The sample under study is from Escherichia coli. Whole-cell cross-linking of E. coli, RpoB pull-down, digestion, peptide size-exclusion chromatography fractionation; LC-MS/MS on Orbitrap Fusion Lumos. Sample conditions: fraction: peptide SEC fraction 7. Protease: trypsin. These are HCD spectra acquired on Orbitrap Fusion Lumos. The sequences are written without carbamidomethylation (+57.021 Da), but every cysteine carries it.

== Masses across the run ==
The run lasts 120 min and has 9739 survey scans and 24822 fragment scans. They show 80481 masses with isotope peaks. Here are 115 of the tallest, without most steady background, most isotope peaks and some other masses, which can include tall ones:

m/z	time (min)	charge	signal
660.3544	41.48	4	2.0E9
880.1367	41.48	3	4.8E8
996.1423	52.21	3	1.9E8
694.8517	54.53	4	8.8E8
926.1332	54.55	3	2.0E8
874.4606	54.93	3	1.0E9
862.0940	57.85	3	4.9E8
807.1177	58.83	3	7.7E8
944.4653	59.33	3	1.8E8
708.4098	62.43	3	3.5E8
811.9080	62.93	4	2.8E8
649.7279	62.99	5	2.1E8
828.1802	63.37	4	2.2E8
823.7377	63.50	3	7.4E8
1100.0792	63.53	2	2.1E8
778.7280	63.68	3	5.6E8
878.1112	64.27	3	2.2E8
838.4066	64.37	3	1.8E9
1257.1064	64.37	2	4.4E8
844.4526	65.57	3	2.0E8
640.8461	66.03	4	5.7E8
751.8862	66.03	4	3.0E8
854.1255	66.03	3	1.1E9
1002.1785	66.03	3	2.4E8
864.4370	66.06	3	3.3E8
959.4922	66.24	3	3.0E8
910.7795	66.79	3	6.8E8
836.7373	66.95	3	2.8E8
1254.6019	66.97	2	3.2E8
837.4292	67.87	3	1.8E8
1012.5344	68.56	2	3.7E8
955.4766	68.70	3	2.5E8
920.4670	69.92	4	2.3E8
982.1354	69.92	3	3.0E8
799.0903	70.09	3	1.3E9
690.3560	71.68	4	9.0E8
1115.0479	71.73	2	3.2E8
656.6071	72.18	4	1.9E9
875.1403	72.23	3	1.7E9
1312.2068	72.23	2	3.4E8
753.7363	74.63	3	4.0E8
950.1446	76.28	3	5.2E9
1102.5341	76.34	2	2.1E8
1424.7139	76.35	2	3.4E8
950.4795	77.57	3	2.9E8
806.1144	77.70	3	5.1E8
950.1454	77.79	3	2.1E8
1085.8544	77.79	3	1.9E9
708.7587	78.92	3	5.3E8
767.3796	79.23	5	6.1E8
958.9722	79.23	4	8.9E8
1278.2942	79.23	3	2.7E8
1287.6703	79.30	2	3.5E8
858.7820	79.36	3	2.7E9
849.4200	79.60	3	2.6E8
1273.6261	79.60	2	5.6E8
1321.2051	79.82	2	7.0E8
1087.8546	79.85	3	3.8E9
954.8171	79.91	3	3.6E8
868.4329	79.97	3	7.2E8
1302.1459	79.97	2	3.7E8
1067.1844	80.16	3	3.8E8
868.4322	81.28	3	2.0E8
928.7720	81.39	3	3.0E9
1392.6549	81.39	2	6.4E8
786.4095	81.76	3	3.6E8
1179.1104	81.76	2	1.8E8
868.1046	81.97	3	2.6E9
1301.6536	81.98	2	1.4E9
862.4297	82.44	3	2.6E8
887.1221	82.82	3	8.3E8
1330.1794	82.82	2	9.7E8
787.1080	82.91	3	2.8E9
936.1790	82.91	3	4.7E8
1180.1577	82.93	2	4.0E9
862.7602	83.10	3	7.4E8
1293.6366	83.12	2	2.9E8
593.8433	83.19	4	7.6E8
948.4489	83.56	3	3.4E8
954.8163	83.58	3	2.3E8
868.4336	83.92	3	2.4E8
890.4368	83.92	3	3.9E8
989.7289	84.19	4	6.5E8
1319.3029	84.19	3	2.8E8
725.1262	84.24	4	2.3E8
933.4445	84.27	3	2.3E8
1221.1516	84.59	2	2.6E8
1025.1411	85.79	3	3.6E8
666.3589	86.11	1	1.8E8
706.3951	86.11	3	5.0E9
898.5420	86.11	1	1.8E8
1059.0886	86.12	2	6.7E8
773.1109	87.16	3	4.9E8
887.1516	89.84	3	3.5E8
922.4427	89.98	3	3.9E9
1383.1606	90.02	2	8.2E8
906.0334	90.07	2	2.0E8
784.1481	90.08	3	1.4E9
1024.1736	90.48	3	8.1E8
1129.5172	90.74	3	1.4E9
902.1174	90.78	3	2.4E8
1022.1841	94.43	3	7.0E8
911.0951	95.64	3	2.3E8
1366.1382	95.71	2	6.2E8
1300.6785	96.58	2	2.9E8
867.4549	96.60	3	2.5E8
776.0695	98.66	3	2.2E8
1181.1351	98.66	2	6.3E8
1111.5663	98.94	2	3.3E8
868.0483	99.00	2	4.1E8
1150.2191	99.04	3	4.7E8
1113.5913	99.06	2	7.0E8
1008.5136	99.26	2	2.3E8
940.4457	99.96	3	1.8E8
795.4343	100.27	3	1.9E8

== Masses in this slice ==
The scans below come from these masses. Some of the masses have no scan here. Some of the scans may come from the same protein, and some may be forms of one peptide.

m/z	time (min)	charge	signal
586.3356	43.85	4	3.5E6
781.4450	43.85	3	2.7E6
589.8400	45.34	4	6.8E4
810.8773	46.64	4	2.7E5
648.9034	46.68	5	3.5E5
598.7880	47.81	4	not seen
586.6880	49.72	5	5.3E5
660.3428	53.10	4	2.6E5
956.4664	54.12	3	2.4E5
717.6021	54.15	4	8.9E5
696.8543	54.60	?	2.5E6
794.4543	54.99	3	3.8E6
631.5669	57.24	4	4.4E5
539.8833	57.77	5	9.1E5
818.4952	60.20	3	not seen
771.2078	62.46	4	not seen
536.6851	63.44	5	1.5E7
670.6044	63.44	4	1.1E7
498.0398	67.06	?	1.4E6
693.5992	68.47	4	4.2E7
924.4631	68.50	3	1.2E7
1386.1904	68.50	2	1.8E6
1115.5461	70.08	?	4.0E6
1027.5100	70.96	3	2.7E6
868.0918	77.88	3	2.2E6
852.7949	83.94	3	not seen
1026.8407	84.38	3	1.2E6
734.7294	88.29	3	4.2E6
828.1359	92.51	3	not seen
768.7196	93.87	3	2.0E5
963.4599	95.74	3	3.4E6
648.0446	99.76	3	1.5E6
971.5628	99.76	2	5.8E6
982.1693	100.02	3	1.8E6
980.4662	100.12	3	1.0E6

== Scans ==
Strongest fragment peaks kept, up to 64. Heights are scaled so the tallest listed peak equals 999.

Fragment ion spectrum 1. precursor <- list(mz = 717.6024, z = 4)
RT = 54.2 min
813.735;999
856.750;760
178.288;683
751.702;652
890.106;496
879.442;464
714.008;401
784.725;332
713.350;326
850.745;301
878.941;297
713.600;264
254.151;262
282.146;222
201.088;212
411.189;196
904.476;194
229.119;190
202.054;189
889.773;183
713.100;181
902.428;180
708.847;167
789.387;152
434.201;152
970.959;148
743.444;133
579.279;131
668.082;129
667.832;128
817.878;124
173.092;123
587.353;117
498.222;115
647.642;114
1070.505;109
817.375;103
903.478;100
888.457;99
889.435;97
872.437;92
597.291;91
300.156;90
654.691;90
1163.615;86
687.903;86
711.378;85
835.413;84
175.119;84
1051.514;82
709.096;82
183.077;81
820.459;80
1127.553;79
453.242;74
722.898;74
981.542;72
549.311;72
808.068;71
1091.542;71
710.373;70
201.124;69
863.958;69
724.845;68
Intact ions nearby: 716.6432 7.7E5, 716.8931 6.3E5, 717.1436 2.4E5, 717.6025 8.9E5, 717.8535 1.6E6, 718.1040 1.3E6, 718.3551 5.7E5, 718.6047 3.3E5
Annotated peaks: {"175.119": "y1", "434.201": "y4", "789.387": "y8", "888.457": "y9", "1051.514": "y10", "817.375": "y15^2", "902.428": "y17^2", "970.959": "y18^2", "647.642": "y18^3", "1070.505": "y20^2", "714.008": "y20^3", "751.702": "y21^3", "784.725": "y22^3", "813.735": "y23^3", "856.750": "y24^3", "889.773": "y25^3", "201.088": "b2", "300.156": "b3", "183.077": "b2-18", "282.146": "b3-18", "411.189": "b4-18", "498.222": "b5-18", "597.291": "b6-18", "710.373": "b7-18", "173.092": "a2", "713.100": "parent-18^4", "713.350": "parent-17^4", "201.124": "int(VE-28)", "229.119": "int(VE)", "713.600": "parent-17^4 isotope", "817.878": "y15^2 isotope", "890.106": "y25^3 isotope"}
Assignment: EAVESVLAQHGLADCVHYVGQAVSGDR (prob. 99%)
Protein: Phosphoribosylformylglycinamidine synthase (purL, P15254)

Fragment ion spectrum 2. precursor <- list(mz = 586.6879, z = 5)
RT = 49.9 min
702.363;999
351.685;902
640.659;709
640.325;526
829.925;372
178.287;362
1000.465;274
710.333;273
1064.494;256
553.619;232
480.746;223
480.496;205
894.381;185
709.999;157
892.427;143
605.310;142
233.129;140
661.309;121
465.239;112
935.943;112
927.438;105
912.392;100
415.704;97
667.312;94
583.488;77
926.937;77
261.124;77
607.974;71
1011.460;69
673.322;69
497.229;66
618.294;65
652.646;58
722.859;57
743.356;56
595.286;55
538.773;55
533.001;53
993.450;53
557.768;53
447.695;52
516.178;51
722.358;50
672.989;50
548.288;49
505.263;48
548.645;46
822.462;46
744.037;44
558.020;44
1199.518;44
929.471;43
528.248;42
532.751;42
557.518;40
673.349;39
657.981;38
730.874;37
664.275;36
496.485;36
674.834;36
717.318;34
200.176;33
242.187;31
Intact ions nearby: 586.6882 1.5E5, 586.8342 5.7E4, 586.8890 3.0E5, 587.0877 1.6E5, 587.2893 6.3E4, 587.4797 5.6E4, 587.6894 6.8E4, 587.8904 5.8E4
Annotated peaks: {"548.288": "y4", "605.310": "y5", "702.363": "y6", "351.685": "y6^2", "743.356": "y13^2", "926.937": "y16^2", "618.294": "y16^3", "717.318": "b5", "415.704": "b6^2", "929.471": "b7", "465.239": "b7^2", "538.773": "b8^2", "722.358": "b11^2", "892.427": "b14^2", "595.286": "b14^3", "935.943": "b15^2", "1000.465": "b16^2", "667.312": "b16^3", "1064.494": "b17^2", "709.999": "b17^3", "927.438": "b15-17^2", "528.248": "int(PGMIE)", "710.333": "b17^3 isotope", "722.859": "b11^2 isotope"}
Assignment: MRHYEIVFMVHPDQSEQVPGMIER as its M+1 isotope (prob. 90%)
Protein: Small ribosomal subunit protein bS6 (rpsF, P0A4D1)

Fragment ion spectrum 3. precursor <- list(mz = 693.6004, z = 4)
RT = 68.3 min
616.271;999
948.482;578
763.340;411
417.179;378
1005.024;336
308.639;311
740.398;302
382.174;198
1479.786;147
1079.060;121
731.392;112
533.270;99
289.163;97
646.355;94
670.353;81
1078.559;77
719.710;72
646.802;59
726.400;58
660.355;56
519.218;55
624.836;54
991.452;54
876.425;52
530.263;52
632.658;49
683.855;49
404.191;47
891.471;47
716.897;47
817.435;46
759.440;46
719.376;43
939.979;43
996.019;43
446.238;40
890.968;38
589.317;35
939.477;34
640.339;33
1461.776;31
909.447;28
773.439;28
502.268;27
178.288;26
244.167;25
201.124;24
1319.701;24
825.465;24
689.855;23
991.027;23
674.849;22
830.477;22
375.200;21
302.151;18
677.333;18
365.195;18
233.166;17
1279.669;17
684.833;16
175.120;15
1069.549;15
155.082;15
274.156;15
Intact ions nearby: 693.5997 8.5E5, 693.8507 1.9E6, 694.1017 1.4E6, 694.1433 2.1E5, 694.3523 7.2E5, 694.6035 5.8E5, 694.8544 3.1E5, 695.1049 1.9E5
Annotated peaks: {"175.120": "y1", "289.163": "y2", "404.191": "y3", "519.218": "y4", "616.271": "y5", "308.639": "y5^2", "763.340": "y6", "382.174": "y6^2", "876.425": "y7", "991.452": "y8", "646.802": "y11^2", "365.195": "b4", "909.447": "b10", "1279.669": "b13", "640.339": "b13^2", "683.855": "b14^2", "1479.786": "b15", "740.398": "b15^2", "817.435": "b17^2", "890.968": "b18^2", "948.482": "b19^2", "632.658": "b19^3", "1005.024": "b20^2", "670.353": "b20^3", "1078.559": "b21^2", "719.376": "b21^3", "674.849": "b14-18^2", "1461.776": "b15-18", "731.392": "b15-18^2", "939.477": "b19-18^2", "996.019": "b20-18^2", "1069.549": "b21-18^2", "155.082": "int(PG)", "201.124": "int(SI)", "302.151": "int(PGF)", "417.179": "int(PGFD)", "530.263": "int(PGFDI)", "677.333": "int(PGFDIF)", "719.710": "b21^3 isotope", "891.471": "b18^2 isotope", "939.979": "b19-18^2 isotope", "1079.060": "b21^2 isotope"}
Assignment: GLGHTGGTLDKLESIPGFDIFPDDNR (prob. 99%)
Protein: Thymidine phosphorylase (deoA, Q8XB35)

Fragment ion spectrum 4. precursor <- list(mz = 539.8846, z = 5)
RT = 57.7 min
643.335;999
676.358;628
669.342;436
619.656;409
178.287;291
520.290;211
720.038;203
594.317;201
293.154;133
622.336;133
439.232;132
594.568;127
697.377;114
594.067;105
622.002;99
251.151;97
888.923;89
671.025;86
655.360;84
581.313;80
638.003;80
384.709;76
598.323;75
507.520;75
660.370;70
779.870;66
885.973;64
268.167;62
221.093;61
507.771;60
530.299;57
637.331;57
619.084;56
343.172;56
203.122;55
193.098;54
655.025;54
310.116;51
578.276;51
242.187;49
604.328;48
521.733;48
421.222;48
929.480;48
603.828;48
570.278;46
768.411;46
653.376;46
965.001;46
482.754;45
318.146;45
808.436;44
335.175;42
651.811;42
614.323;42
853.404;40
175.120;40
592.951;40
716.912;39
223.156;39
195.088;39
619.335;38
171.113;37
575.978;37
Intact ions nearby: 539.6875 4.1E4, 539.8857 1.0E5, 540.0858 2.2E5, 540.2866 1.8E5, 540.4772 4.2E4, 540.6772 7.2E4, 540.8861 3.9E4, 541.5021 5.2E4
Annotated peaks: {"175.120": "y1", "653.376": "y5", "603.828": "y10^2", "660.370": "y11^2", "716.912": "y12^2", "581.313": "y15^3", "619.656": "y16^3", "643.335": "y17^3", "676.358": "y18^3", "720.038": "y19^3", "251.151": "b2", "439.232": "b4", "669.342": "b6", "335.175": "b6^2", "768.411": "b7", "384.709": "b7^2", "421.222": "b4-18", "520.290": "b5-18", "223.156": "a2", "171.113": "int(VA)", "310.116": "int(GDH)", "604.328": "y10^2 isotope"}
Assignment: HITSVMVADGDHLLGVLHM[Oxidation]HDLLR (prob. 99%)
Protein: Arabinose 5-phosphate isomerase KdsD (kdsD, P45395)

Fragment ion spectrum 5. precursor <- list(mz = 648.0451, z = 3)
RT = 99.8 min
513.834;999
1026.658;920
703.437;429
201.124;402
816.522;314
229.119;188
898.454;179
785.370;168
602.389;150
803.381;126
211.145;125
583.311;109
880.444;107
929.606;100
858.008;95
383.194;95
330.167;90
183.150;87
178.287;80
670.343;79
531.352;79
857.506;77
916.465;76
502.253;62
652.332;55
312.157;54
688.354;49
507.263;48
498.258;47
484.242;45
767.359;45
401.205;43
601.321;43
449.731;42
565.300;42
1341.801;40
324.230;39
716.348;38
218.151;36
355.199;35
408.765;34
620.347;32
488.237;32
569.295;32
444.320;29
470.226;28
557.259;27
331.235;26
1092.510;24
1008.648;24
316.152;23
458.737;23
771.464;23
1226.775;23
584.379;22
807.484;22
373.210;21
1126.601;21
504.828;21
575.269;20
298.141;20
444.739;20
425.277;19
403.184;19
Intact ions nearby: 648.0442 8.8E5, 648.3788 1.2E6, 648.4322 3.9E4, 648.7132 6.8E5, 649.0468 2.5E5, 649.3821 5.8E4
Annotated peaks: {"218.151": "y2", "331.235": "y3", "444.320": "y4", "531.352": "y5", "602.389": "y6", "703.437": "y7", "816.522": "y8", "408.765": "y8^2", "929.606": "y9", "1026.658": "y10", "513.834": "y10^2", "1226.775": "y12", "1341.801": "y13", "771.464": "y15^2", "857.506": "y17^2", "229.119": "b2", "330.167": "b3", "401.205": "b4", "502.253": "b5", "601.321": "b6", "716.348": "b7", "803.381": "b8", "916.465": "b9", "1126.601": "b11", "584.379": "y6-18", "1008.648": "y10-18", "504.828": "y10-18^2", "312.157": "b3-18", "383.194": "b4-18", "484.242": "b5-18", "583.311": "b6-18", "785.370": "b8-18", "898.454": "b9-18", "201.124": "a2", "373.210": "a4", "688.354": "a7", "183.150": "int(IP-28)", "211.145": "int(IP)", "298.141": "int(TVD-18)", "316.152": "int(TVD)", "324.230": "int(IPL)", "403.184": "int(TVDS)", "425.277": "int(PLIT)", "858.008": "y17^2 isotope"}
Assignment: DITATVDSIPLITASILAK (prob. 99%)
Protein: Thymidine phosphorylase (deoA, Q8XB35)

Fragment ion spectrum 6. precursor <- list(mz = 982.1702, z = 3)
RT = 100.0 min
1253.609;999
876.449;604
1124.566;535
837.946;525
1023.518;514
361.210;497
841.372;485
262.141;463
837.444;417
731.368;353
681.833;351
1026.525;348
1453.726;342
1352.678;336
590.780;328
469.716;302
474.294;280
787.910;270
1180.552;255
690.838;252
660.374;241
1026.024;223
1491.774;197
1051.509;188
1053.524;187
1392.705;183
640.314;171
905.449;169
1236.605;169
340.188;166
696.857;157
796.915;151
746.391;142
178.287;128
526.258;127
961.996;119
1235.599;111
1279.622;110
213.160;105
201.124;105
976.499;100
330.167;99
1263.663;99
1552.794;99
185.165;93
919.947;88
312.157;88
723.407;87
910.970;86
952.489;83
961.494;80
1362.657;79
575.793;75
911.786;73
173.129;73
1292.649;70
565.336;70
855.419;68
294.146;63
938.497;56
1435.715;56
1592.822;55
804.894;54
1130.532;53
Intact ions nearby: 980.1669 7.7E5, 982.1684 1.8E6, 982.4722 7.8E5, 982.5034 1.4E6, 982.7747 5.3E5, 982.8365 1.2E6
Annotated peaks: {"262.141": "y2", "361.210": "y3", "474.294": "y4", "660.374": "y5", "876.449": "y7", "1023.518": "y8", "1124.566": "y9", "1253.609": "y10", "1352.678": "y11", "1453.726": "y12", "1552.794": "y13", "213.160": "b2", "565.336": "b6", "723.407": "b8", "938.497": "b10", "1053.524": "b11", "1263.663": "b13", "1392.705": "b14", "1491.774": "b15", "1592.822": "b16", "1235.599": "y10-18", "1435.715": "y12-18", "185.165": "a2", "976.499": "parent-17^3", "173.129": "int(VT-28)", "201.124": "int(VT)", "312.157": "int(EVT-18)", "330.167": "int(EVT)", "340.188": "int(PLE)"}
Assignment: IVPPSASATNDPLEVTVETFSEWIVDK (prob. 99%)
Protein: Mannitol-1-phosphate 5-dehydrogenase (mtlD, P09424)

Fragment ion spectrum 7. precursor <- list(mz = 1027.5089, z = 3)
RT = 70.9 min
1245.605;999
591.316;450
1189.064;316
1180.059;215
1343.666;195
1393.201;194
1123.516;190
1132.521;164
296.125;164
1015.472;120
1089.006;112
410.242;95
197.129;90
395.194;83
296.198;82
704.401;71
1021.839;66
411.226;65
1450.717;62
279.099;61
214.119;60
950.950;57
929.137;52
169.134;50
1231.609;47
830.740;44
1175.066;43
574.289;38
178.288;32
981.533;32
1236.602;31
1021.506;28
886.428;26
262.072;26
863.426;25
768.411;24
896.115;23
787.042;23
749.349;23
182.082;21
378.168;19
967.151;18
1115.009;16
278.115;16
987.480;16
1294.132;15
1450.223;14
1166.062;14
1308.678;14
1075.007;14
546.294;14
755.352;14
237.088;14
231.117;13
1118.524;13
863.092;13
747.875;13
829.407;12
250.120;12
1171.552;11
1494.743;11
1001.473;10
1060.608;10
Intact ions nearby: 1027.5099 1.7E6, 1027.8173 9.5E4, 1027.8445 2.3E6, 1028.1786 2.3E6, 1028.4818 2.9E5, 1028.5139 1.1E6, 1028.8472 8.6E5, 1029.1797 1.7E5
Annotated peaks: none
Assignment: unidentified

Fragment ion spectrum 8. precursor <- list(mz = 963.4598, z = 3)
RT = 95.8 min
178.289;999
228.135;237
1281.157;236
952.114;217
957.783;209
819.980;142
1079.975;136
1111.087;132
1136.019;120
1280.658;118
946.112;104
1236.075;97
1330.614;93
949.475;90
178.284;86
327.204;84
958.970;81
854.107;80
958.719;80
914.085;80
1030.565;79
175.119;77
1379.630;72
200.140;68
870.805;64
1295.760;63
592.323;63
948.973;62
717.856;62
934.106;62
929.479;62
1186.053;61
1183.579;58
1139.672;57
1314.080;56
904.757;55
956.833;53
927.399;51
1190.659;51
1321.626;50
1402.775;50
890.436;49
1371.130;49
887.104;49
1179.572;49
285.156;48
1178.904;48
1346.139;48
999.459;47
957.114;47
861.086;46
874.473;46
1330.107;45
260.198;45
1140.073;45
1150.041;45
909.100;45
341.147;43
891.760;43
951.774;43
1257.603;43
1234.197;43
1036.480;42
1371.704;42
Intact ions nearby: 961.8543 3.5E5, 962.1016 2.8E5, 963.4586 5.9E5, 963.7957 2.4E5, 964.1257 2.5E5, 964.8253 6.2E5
Annotated peaks: {"175.119": "y1", "999.459": "y17^2", "1136.019": "y19^2", "1236.075": "y21^2", "1330.107": "y23^2", "228.135": "b2", "285.156": "b3", "200.140": "a2", "957.114": "parent-17^3", "1330.614": "y23^2 isotope"}
Assignment: NLGMTVICDDNMMIEGIFTDGDLRR as its M+2 isotope (prob. 85%); other (prob. 15%)
Protein: Arabinose 5-phosphate isomerase KdsD (kdsD, P45395)

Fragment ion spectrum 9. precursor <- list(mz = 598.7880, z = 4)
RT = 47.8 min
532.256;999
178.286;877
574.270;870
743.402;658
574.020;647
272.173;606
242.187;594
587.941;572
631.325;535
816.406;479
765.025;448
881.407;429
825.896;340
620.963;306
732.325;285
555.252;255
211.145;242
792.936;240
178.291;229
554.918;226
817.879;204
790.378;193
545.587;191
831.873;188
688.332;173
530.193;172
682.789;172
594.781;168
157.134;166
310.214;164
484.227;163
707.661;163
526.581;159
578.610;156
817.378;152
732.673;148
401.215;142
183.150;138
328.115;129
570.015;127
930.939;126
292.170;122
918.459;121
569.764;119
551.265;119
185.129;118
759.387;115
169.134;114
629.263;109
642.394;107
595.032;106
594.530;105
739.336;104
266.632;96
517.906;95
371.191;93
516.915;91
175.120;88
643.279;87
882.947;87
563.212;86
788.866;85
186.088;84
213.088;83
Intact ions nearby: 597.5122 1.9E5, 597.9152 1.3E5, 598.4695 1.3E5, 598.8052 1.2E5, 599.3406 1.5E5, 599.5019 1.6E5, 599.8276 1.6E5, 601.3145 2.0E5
Annotated peaks: {"175.120": "y1", "272.173": "y2", "401.215": "y3", "532.256": "y4", "266.632": "y4^2", "631.325": "y5", "759.387": "y6", "816.406": "y7", "688.332": "y12^2", "790.378": "y14^2", "825.896": "y15^2", "732.673": "y20^3", "765.025": "y21^3", "574.020": "y21^4", "629.263": "b6", "732.325": "b14^2", "788.866": "b15^2", "817.378": "b16^2", "881.407": "b17^2", "587.941": "b17^3", "930.939": "b18^2", "620.963": "b18^3", "707.661": "b20^3", "371.191": "y6-18^2", "169.134": "a2", "594.530": "parent-17^4", "157.134": "int(AI-28)", "185.129": "int(AI)", "186.088": "int(GQ)", "213.088": "int(PD)", "328.115": "int(PDD)", "530.193": "int(PDDMA)", "643.279": "int(PDDMAI)", "574.270": "y21^4 isotope", "594.781": "parent-17^4 isotope", "595.032": "parent-17^4 2nd isotope", "817.879": "b16^2 isotope"}
Assignment: VPDDMAIAGFHGHDIGQVMEPR (prob. 99%)
Protein: HTH-type transcriptional regulator GntR (gntR, P0ACP5)

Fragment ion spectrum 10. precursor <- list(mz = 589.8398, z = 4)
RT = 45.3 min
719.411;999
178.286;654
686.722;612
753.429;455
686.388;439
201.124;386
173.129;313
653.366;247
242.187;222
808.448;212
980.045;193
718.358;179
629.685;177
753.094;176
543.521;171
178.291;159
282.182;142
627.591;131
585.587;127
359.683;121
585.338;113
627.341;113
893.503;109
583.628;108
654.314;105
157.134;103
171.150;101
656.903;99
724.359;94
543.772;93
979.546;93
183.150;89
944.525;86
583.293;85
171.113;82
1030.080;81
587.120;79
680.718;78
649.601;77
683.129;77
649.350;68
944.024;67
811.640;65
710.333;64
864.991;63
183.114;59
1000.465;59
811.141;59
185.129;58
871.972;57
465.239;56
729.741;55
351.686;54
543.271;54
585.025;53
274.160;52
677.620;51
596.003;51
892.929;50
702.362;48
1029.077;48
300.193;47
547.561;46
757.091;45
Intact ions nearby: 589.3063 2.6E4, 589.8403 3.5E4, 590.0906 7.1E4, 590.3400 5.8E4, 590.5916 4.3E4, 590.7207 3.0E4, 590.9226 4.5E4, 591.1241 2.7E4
Annotated peaks: {"656.903": "y11^2", "808.448": "y14^2", "864.991": "y15^2", "893.503": "y16^2", "596.003": "y16^3", "944.024": "y17^2", "629.685": "y17^3", "979.546": "y18^2", "653.366": "y18^3", "1029.077": "y19^2", "686.388": "y19^3", "719.411": "y20^3", "753.094": "y21^3", "201.124": "b2", "300.193": "b3", "183.114": "b2-18", "282.182": "b3-18", "173.129": "a2", "585.338": "parent-18^4", "585.587": "parent-17^4", "171.113": "int(VA)", "686.722": "y19^3 isotope", "753.429": "y21^3 isotope", "944.525": "y17^2 isotope", "980.045": "y18^2 isotope"}
Assignment: VTVVATGIGMDKRPE[Methyl]ITLVTNK (prob. 20%); VTVVATGIGMDKR[Methyl]PEITLVTNK (prob. 10%); other (prob. 70%)
The fragments leave the site open.
Protein: Cell division protein FtsZ (ftsZ, P0A9A8), if the peptide is right

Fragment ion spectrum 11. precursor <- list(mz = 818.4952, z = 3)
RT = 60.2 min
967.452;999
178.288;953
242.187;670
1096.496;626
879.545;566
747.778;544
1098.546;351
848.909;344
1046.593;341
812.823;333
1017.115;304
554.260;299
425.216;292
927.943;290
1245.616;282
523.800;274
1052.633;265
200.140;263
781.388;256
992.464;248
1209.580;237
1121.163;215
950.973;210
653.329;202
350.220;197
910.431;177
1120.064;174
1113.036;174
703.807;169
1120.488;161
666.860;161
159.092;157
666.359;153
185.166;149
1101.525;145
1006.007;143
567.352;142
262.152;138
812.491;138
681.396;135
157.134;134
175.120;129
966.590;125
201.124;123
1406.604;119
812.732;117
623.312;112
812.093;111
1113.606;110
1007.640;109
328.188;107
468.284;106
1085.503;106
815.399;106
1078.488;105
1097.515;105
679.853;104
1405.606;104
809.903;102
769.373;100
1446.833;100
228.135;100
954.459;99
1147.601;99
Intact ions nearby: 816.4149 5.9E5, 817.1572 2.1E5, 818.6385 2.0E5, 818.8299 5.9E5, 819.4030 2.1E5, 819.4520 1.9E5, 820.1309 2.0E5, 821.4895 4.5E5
Annotated peaks: {"879.545": "y8", "1007.640": "y9", "966.590": "y18^2", "1017.115": "y19^2", "1052.633": "y20^2", "1121.163": "y21^2", "747.778": "y21^3", "350.220": "b3", "1446.833": "b14", "185.166": "a2", "812.491": "parent-18^3", "812.823": "parent-17^3"}
Assignment: VLHATQELVTLGLAKPILIGRPN (prob. 90%)
Protein: NADP-dependent malic enzyme (maeB, P76558)

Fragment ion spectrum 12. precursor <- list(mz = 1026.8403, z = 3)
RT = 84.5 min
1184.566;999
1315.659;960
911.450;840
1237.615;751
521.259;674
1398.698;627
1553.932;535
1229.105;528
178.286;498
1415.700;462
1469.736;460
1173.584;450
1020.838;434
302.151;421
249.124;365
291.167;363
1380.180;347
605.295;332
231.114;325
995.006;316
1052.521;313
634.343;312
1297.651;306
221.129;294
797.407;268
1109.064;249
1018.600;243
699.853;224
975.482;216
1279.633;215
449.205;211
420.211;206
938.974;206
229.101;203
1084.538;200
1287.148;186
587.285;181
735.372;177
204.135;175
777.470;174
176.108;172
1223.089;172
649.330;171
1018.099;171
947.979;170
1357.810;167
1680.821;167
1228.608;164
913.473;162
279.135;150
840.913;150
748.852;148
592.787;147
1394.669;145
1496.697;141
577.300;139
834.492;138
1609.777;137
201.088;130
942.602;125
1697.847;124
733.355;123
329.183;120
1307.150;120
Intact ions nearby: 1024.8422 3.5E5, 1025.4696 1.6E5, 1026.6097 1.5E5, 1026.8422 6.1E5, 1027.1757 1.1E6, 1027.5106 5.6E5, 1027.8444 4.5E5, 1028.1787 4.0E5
Annotated peaks: none
Assignment: no peptide assigned

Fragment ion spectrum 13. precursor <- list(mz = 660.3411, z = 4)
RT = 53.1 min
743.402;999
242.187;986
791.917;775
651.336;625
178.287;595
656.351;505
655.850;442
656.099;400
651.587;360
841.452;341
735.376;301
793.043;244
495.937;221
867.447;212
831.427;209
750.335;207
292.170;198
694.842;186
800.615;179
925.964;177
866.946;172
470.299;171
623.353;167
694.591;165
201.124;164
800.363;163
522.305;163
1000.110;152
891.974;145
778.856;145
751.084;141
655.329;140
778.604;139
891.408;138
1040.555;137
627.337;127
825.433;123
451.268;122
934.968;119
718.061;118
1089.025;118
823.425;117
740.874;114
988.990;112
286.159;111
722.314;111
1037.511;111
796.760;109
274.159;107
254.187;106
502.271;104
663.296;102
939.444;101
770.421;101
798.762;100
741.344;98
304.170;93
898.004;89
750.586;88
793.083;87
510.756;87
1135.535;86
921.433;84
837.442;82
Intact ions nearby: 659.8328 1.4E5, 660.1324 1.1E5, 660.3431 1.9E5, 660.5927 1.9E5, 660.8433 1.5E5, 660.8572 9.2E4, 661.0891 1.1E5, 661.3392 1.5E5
Annotated peaks: {"451.268": "y3", "522.305": "y4", "623.353": "y5", "770.421": "y6", "735.376": "y12^2", "791.917": "y13^2", "841.452": "y14^2", "891.974": "y15^2", "627.337": "y16^3", "798.762": "y21^3", "934.968": "b17^2", "741.344": "b7-18", "939.444": "b9-18", "925.964": "b17-18^2"}
Assignment: EDLDKGTPTVISRPESE[Methyl]FTAIYR (prob. 15%); EDLDKGTPTVISRPE[Methyl]SEFTAIYR (prob. 15%); EDLDKGTPTVISR[Methyl]PESEFTAIYR (prob. 10%); other (prob. 60%)
The fragments leave the site open.
Protein: Iron-sulfur cluster carrier protein (mrp, P0AF08), if the peptide is right

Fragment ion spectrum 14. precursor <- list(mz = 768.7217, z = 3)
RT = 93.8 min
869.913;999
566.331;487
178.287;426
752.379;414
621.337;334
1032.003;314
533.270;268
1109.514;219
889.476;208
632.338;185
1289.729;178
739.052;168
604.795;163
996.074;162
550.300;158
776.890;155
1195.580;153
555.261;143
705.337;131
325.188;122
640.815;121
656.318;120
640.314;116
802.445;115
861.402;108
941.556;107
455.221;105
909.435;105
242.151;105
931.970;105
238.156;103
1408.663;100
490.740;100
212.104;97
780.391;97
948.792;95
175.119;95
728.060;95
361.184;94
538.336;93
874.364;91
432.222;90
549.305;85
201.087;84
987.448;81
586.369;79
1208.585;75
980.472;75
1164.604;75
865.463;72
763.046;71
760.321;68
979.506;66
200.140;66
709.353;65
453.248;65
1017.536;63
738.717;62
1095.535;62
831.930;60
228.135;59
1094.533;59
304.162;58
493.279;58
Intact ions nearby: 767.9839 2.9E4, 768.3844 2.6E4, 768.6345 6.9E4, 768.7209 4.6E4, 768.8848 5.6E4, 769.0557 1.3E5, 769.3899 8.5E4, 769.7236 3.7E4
Annotated peaks: {"175.119": "y1", "304.162": "y2", "550.300": "y4", "621.337": "y5", "752.379": "y6", "865.463": "y7", "979.506": "y8", "1094.533": "y9", "1195.580": "y10", "869.913": "y15^2", "1032.003": "y18^2", "242.151": "b3", "453.248": "b5", "566.331": "b6", "533.270": "y4-17", "861.402": "y15-17^2", "549.305": "b6-17", "538.336": "a6", "763.046": "parent-17^3", "200.140": "int(NI-28)", "212.104": "int(PN)", "228.135": "int(NI)", "325.188": "int(LPN)", "1095.535": "y9 isotope"}
Assignment: GALPNIPGM[Oxidation]ELTDNLMAFVER (prob. 98%)
Protein: Mannitol-1-phosphate 5-dehydrogenase (mtlD, P09424)

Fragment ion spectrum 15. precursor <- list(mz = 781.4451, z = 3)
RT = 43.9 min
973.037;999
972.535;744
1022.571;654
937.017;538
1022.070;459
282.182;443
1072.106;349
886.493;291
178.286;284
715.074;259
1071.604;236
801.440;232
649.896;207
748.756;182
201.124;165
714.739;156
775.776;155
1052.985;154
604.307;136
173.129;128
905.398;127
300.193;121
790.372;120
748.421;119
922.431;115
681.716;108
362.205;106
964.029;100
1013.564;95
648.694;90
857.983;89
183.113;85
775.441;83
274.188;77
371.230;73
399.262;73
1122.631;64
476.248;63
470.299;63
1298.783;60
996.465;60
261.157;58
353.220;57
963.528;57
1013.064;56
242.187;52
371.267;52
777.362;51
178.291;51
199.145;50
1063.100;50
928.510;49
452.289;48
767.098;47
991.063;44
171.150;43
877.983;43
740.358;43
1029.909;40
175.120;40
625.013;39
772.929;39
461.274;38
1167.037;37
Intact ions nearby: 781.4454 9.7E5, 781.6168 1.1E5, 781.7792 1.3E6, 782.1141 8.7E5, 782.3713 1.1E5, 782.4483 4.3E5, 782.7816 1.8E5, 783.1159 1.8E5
Annotated peaks: {"261.157": "y2", "362.205": "y3", "461.274": "y4", "1298.783": "y11", "649.896": "y11^2", "772.929": "y13^2", "801.440": "y14^2", "857.983": "y15^2", "886.493": "y16^2", "937.017": "y17^2", "972.535": "y18^2", "1022.070": "y19^2", "681.716": "y19^3", "1071.604": "y20^2", "714.739": "y20^3", "748.421": "y21^3", "201.124": "b2", "300.193": "b3", "399.262": "b4", "470.299": "b5", "991.063": "b19^2", "877.983": "y16-17^2", "928.510": "y17-17^2", "963.528": "y18-18^2", "964.029": "y18-17^2", "1013.064": "y19-18^2", "1013.564": "y19-17^2", "1063.100": "y20-17^2", "183.113": "b2-18", "282.182": "b3-18", "452.289": "b5-18", "173.129": "a2", "371.267": "a4", "775.441": "parent-18^3", "775.776": "parent-17^3", "171.150": "int(VV-28)", "199.145": "int(VV)", "371.230": "int(TVVA)", "715.074": "y20^3 isotope", "748.756": "y21^3 isotope", "973.037": "y18^2 isotope", "1022.571": "y19^2 isotope", "1072.106": "y20^2 isotope"}
Assignment: VTVVATGIGMDKRPEITLVTNK (prob. 99%)
Protein: Cell division protein FtsZ (ftsZ, P0A9A8)
Apparently also in the isolation window: ATVDKPCPVNM[Oxidation]TNHVYFNLDGEQSDVR, charge 4, m/z 781.37; its peaks: y1 175.120, y2 274.188, y4 476.248, y5 604.307, y7 790.372, y8 905.398

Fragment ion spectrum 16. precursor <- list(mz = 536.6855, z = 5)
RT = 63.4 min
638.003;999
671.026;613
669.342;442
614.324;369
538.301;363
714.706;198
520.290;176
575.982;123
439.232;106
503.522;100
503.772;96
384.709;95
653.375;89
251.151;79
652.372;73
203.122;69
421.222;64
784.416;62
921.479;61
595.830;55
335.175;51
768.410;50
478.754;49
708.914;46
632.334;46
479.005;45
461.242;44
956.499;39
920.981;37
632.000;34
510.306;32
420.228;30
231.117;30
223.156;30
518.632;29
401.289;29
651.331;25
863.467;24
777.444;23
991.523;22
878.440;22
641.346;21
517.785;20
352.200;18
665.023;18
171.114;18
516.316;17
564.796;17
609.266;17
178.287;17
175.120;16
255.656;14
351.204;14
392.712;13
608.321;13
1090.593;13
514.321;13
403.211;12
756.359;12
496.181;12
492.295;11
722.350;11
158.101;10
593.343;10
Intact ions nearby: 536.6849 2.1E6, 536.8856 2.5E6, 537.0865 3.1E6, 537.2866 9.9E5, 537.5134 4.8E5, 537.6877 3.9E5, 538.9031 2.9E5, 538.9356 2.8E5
Against scan 4, the neutral mass is about 16.00 Da lighter. The peaks in common include that scan's b2, b4, b6, b6^2, b7, b7^2, y1 and y5. Moved by the same mass, divided by the ion's charge: that scan's y10^2 to 595.830, y11^2 to 652.372, y12^2 to 708.914, y15^3 to 575.982, y16^3 to 614.324.
Annotated peaks: {"175.120": "y1", "401.289": "y3", "516.316": "y4", "653.375": "y5", "784.416": "y6", "392.712": "y6^2", "921.479": "y7", "461.242": "y7^2", "517.785": "y8^2", "595.830": "y10^2", "652.372": "y11^2", "708.914": "y12^2", "777.444": "y13^2", "518.632": "y13^3", "863.467": "y15^2", "575.982": "y15^3", "920.981": "y16^2", "614.324": "y16^3", "956.499": "y17^2", "638.003": "y17^3", "671.026": "y18^3", "714.706": "y19^3", "251.151": "b2", "352.200": "b3", "439.232": "b4", "538.301": "b5", "669.342": "b6", "335.175": "b6^2", "768.410": "b7", "384.709": "b7^2", "420.228": "b8^2", "421.222": "b4-18", "520.290": "b5-18", "651.331": "b6-18", "223.156": "a2", "510.306": "a5", "641.346": "a6", "171.114": "int(VA)", "203.122": "int(VM-28)", "231.117": "int(VM)"}
Assignment: HITSVMVADGDHLLGVLHMHDLLR (prob. 99%)
Protein: Arabinose 5-phosphate isomerase KdsD (kdsD, P45395)

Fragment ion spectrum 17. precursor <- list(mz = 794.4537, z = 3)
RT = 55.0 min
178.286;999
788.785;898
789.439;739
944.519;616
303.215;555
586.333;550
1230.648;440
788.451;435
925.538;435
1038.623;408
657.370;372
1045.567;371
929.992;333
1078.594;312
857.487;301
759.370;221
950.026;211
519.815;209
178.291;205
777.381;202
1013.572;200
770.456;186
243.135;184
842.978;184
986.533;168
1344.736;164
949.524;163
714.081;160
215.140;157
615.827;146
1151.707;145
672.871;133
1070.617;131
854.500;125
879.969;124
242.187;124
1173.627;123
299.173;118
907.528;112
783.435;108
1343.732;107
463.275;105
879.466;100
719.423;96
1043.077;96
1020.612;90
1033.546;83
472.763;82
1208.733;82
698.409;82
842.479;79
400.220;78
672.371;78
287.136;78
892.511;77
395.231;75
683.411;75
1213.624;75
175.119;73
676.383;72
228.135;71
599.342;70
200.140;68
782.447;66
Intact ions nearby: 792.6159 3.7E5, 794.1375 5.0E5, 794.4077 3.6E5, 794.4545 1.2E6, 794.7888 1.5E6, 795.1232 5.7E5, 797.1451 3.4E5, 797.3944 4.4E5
Annotated peaks: {"175.119": "y1", "303.215": "y2", "586.333": "y5", "657.370": "y6", "770.456": "y7", "857.487": "y8", "944.519": "y9", "472.763": "y9^2", "1045.567": "y10", "1173.627": "y11", "1230.648": "y12", "615.827": "y12^2", "1343.732": "y13", "672.371": "y13^2", "842.479": "y17^2", "949.524": "y19^2", "1013.572": "y20^2", "243.135": "b2", "599.342": "b5", "698.409": "b6", "854.500": "b8", "925.538": "b9", "463.275": "b9^2", "1038.623": "b10", "519.815": "b10^2", "1151.707": "b11", "1208.733": "b12", "719.423": "b14^2", "1213.624": "y12-17", "907.528": "b9-18", "1020.612": "b10-18", "215.140": "a2", "788.451": "parent-18^3", "788.785": "parent-17^3", "228.135": "int(GVA)", "242.187": "int(IK)", "287.136": "int(GQT)", "299.173": "int(IGQ)", "400.220": "int(KDVG)", "950.026": "y19^2 isotope", "1344.736": "y13 isotope"}
Assignment: EIIKDVGVAIIGQTSSLAPADKR (prob. 99%)
Protein: Thymidine phosphorylase (deoA, Q8XB35)

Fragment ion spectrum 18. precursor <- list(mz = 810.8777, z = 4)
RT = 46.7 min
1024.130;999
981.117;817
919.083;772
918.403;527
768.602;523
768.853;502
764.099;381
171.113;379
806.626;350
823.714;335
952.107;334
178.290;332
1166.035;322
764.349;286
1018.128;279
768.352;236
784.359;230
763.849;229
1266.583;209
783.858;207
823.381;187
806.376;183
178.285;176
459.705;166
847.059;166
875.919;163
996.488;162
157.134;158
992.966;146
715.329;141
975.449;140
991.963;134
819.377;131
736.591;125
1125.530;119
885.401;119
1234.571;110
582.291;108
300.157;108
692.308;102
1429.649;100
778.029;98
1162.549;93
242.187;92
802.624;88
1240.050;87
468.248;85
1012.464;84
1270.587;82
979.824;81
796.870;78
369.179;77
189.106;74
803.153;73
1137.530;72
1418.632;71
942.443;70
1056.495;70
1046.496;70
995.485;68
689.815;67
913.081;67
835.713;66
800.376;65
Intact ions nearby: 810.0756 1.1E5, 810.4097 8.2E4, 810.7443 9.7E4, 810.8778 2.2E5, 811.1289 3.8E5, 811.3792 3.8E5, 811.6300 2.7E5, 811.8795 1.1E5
Annotated peaks: {"692.308": "y5", "918.403": "y7", "459.705": "y7^2", "1046.496": "y8", "1266.583": "y10", "1429.649": "y11", "715.329": "y11^2", "783.858": "y12^2", "819.377": "y13^2", "875.919": "y14^2", "991.963": "y16^2", "1137.530": "y18^2", "1166.035": "y19^2", "1234.571": "y20^2", "823.381": "y20^3", "847.059": "y21^3", "885.401": "y22^3", "919.083": "y23^3", "952.107": "y24^3", "981.117": "y25^3", "1024.130": "y26^3", "768.352": "y26^4", "171.113": "b2", "300.157": "b3", "369.179": "b4-18", "468.248": "b5-18", "806.376": "parent-18^4", "806.626": "parent-17^4", "768.602": "y26^4 isotope", "768.853": "y26^4 2nd isotope", "784.359": "y12^2 isotope", "823.714": "y20^3 isotope"}
Assignment: GIESVTDAHGYQTMLAHYGYKPEMEQER (prob. 99%)
Protein: HTH-type transcriptional regulator GntR (gntR, P0ACP5)

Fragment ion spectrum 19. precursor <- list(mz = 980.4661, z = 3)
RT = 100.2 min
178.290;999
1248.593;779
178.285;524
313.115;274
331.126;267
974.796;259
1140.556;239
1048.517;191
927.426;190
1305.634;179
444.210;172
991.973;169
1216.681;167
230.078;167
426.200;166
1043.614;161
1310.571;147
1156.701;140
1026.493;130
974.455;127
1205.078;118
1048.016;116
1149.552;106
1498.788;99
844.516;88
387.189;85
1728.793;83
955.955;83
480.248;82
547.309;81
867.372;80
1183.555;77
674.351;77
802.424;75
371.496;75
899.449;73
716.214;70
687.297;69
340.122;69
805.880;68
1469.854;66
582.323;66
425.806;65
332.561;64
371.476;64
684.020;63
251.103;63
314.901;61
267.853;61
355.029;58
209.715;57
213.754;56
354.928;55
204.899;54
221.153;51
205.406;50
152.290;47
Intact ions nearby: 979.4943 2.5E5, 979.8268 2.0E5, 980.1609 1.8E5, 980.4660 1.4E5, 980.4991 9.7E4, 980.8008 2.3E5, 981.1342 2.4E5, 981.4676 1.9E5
Annotated peaks: {"1310.571": "y10", "955.955": "y16^2", "1048.016": "y18^2", "1140.556": "y20^2", "1205.078": "y21^2", "1248.593": "y22^2", "230.078": "b2", "331.126": "b3", "444.210": "b4", "313.115": "b3-18", "426.200": "b4-18", "974.455": "parent-18^3", "974.796": "parent-17^3", "387.189": "int(ISEG)", "1048.517": "y18^2 isotope"}
Assignment: DNTISEGQIAALAMTIFFHDMTMPER (prob. 90%)
Protein: Thymidine phosphorylase (deoA, Q8XB35)

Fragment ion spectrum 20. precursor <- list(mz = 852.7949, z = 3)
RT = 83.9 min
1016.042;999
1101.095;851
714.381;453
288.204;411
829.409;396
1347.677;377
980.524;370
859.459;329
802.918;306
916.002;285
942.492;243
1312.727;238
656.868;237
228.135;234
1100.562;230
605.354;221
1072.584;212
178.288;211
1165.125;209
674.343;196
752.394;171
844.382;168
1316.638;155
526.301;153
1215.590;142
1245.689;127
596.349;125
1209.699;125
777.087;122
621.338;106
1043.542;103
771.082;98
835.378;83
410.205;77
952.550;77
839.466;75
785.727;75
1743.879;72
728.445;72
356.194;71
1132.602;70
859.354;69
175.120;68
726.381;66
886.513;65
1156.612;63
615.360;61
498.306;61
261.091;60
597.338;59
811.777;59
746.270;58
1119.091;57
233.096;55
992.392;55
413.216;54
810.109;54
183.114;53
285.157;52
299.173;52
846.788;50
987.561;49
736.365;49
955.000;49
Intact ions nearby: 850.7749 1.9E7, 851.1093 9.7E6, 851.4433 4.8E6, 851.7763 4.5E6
Annotated peaks: {"288.204": "y2", "621.338": "y5", "736.365": "y6", "1347.677": "y12", "674.343": "y12^2", "752.394": "y13^2", "802.918": "y14^2", "859.459": "y15^2", "916.002": "y16^2", "980.524": "y17^2", "1016.042": "y18^2", "1072.584": "y19^2", "1101.095": "y20^2", "1165.125": "y21^2", "777.087": "y21^3", "810.109": "y22^3", "228.135": "b3", "356.194": "b4", "413.216": "b5", "526.301": "b6", "597.338": "b7", "726.381": "b8", "839.466": "b9", "952.550": "b10", "1209.699": "b12", "605.354": "b12^2", "1156.612": "y21-17^2", "596.349": "b12-18^2", "498.306": "a6", "846.788": "parent-18^3", "285.157": "int(VQG)", "299.173": "int(AVQ)"}
Assignment: GAVQGIAELITRPGLMNVDFADVR[Methyl] (prob. 45%); GAVQGIAELITRPGLMNVDFAD[Methyl]VR (prob. 30%); other (prob. 25%)
The fragments leave the site open.
Protein: Cell division protein FtsZ (ftsZ, P0A9A8), if the peptide is right

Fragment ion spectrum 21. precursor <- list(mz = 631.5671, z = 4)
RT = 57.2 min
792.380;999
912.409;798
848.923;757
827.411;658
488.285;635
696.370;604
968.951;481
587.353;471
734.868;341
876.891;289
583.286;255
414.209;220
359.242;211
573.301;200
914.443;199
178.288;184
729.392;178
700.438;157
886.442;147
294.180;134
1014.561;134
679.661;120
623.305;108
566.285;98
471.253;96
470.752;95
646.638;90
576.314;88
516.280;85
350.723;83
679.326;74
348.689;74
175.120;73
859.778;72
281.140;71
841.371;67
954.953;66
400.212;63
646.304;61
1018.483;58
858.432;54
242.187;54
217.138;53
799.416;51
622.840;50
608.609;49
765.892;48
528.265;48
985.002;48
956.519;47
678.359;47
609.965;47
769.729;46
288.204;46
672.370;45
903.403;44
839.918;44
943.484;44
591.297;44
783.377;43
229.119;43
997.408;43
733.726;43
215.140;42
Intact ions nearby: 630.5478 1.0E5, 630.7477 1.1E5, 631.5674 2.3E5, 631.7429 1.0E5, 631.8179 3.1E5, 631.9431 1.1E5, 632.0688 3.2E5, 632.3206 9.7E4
Annotated peaks: {"175.120": "y1", "288.204": "y2", "359.242": "y3", "488.285": "y4", "587.353": "y5", "294.180": "y5^2", "700.438": "y6", "350.723": "y6^2", "1014.561": "y10", "576.314": "y11^2", "734.868": "y14^2", "792.380": "y15^2", "848.923": "y16^2", "566.285": "y16^3", "914.443": "y17^2", "609.965": "y17^3", "583.286": "b5", "696.370": "b6", "348.689": "b6^2", "827.411": "b7", "414.209": "b7^2", "470.752": "b8^2", "528.265": "b9^2", "841.371": "b15^2", "876.891": "b16^2", "912.409": "b17^2", "608.609": "b17^3", "968.951": "b18^2", "646.304": "b18^3", "1018.483": "b19^2", "679.326": "b19^3", "471.253": "y4-17", "783.377": "y15-18^2", "839.918": "y16-18^2", "678.359": "b6-18", "903.403": "b17-18^2", "799.416": "a7", "229.119": "int(ID)", "646.638": "b18^3 isotope", "679.661": "b19^3 isotope"}
Assignment: ERAPELMIDGEMHGDAALVEAIR (prob. 99%)
Protein: NADP-dependent malic enzyme (maeB, P76558)

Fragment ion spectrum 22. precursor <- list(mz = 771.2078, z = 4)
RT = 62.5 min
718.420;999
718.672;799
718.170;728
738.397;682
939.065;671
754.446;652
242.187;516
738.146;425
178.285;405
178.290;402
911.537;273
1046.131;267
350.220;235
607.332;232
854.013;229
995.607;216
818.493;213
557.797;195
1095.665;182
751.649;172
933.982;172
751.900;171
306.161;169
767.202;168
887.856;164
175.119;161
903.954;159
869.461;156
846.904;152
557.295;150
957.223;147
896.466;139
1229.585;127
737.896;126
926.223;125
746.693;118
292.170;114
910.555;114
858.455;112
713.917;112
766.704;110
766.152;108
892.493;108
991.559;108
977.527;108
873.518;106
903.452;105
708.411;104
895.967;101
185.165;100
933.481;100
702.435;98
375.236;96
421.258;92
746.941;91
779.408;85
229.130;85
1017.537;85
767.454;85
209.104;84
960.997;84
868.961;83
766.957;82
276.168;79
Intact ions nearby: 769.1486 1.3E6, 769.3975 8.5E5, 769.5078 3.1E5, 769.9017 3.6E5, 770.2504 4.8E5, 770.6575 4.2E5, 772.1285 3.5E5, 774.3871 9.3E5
Annotated peaks: {"175.119": "y1", "306.161": "y2", "858.455": "y7", "754.446": "y13^2", "818.493": "y14^2", "854.013": "y15^2", "910.555": "y16^2", "939.065": "y17^2", "995.607": "y18^2", "1046.131": "y19^2", "1095.665": "y20^2", "887.856": "y24^3", "911.537": "y25^3", "957.223": "y26^3", "718.170": "y26^4", "350.220": "b3", "421.258": "b4", "779.408": "b7", "892.493": "b8", "991.559": "b9", "926.223": "b26^3", "185.165": "a2", "766.704": "parent-18^4", "766.957": "parent-17^4", "718.420": "y26^4 isotope", "718.672": "y26^4 2nd isotope", "767.202": "parent-17^4 isotope", "767.454": "parent-17^4 2nd isotope"}
Assignment: VLHATQELVTLGLAKPILIGRPNVIEMR (prob. 99%)
Protein: NADP-dependent malic enzyme (maeB, P76558)

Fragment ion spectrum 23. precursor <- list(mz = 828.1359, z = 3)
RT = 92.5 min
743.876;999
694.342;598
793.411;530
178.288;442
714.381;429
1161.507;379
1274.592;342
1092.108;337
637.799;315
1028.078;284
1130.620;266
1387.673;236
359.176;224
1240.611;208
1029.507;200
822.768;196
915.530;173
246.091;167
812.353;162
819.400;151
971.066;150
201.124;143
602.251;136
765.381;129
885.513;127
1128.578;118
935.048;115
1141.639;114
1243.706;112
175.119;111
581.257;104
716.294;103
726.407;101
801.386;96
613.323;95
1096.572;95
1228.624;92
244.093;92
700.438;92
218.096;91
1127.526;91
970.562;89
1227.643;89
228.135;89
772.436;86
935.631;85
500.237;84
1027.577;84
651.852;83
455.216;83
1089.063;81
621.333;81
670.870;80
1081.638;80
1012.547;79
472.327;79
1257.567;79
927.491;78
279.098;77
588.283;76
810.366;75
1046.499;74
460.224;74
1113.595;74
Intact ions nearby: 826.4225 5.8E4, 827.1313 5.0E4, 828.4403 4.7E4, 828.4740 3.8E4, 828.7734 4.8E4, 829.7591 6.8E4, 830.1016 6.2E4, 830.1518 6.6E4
Annotated peaks: none
Assignment: unknown

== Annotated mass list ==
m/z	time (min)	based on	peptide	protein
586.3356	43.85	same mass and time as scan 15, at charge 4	VTVVATGIGMDKRPEITLVTNK	ftsZ
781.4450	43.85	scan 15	VTVVATGIGMDKRPEITLVTNK	ftsZ
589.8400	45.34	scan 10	VTVVATGIGMDKRPE[Methyl]ITLVTNK (only a guess)	ftsZ, if the peptide is right
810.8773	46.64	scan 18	GIESVTDAHGYQTMLAHYGYKPEMEQER	gntR
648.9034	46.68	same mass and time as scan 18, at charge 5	GIESVTDAHGYQTMLAHYGYKPEMEQER	gntR
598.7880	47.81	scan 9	VPDDMAIAGFHGHDIGQVMEPR	gntR
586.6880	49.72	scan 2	MRHYEIVFMVHPDQSEQVPGMIER as its M+1 isotope	rpsF
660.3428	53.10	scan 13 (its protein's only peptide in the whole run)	EDLDKGTPTVISRPESE[Methyl]FTAIYR (only a guess)	mrp, if the peptide is right (rests on one peptide)
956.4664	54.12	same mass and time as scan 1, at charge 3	EAVESVLAQHGLADCVHYVGQAVSGDR	purL
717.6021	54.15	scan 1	EAVESVLAQHGLADCVHYVGQAVSGDR	purL
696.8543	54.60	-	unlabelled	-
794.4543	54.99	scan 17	EIIKDVGVAIIGQTSSLAPADKR	deoA
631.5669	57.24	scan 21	ERAPELMIDGEMHGDAALVEAIR	maeB
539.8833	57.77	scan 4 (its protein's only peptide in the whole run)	HITSVMVADGDHLLGVLHM[Oxidation]HDLLR	kdsD (rests on one peptide)
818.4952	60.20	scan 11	VLHATQELVTLGLAKPILIGRPN	maeB
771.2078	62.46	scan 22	VLHATQELVTLGLAKPILIGRPNVIEMR	maeB
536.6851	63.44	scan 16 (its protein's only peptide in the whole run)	HITSVMVADGDHLLGVLHMHDLLR	kdsD (rests on one peptide)
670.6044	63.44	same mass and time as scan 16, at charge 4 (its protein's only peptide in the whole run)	HITSVMVADGDHLLGVLHMHDLLR	kdsD (rests on one peptide)
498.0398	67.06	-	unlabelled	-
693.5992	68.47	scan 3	GLGHTGGTLDKLESIPGFDIFPDDNR	deoA
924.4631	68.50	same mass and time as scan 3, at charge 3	GLGHTGGTLDKLESIPGFDIFPDDNR	deoA
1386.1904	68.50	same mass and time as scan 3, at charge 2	GLGHTGGTLDKLESIPGFDIFPDDNR	deoA
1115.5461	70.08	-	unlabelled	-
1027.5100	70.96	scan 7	unlabelled	-
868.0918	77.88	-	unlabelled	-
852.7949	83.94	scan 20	GAVQGIAELITRPGLMNVDFADVR[Methyl] (only a guess)	ftsZ, if the peptide is right
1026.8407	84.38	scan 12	unlabelled	-
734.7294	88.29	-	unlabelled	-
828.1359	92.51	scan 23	unlabelled	-
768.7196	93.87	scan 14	GALPNIPGM[Oxidation]ELTDNLMAFVER	mtlD
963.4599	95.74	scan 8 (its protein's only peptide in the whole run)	NLGMTVICDDNMMIEGIFTDGDLRR as its M+2 isotope	kdsD (rests on one peptide)
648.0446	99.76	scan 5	DITATVDSIPLITASILAK	deoA
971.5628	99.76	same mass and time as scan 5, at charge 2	DITATVDSIPLITASILAK	deoA
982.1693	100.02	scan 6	IVPPSASATNDPLEVTVETFSEWIVDK	mtlD
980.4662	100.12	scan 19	DNTISEGQIAALAMTIFFHDMTMPER	deoA

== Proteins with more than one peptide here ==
- Scans 3, 5, 17 and 19: 4 peptides of Thymidine phosphorylase (deoA, Q8XB35). These scans cover residues 31-56, 116-141, 144-166 and 172-190 of its 440 residues.
- Scans 4, 8 and 16: 2 peptides of Arabinose 5-phosphate isomerase KdsD (kdsD, P45395). These scans cover residues 236-260 and 301-324 of its 328 residues.
- Scans 6 and 14: 2 peptides of Mannitol-1-phosphate 5-dehydrogenase (mtlD, P09424). These scans cover residues 160-186 and 191-211 of its 382 residues.
- Scans 9 and 18: 2 peptides of HTH-type transcriptional regulator GntR (gntR, P0ACP5). These scans cover residues 84-111 and 265-286 of its 331 residues.
- Scans 11, 21 and 22: 3 peptides of NADP-dependent malic enzyme (maeB, P76558). These scans cover residues 455-482 and 657-679 of its 759 residues.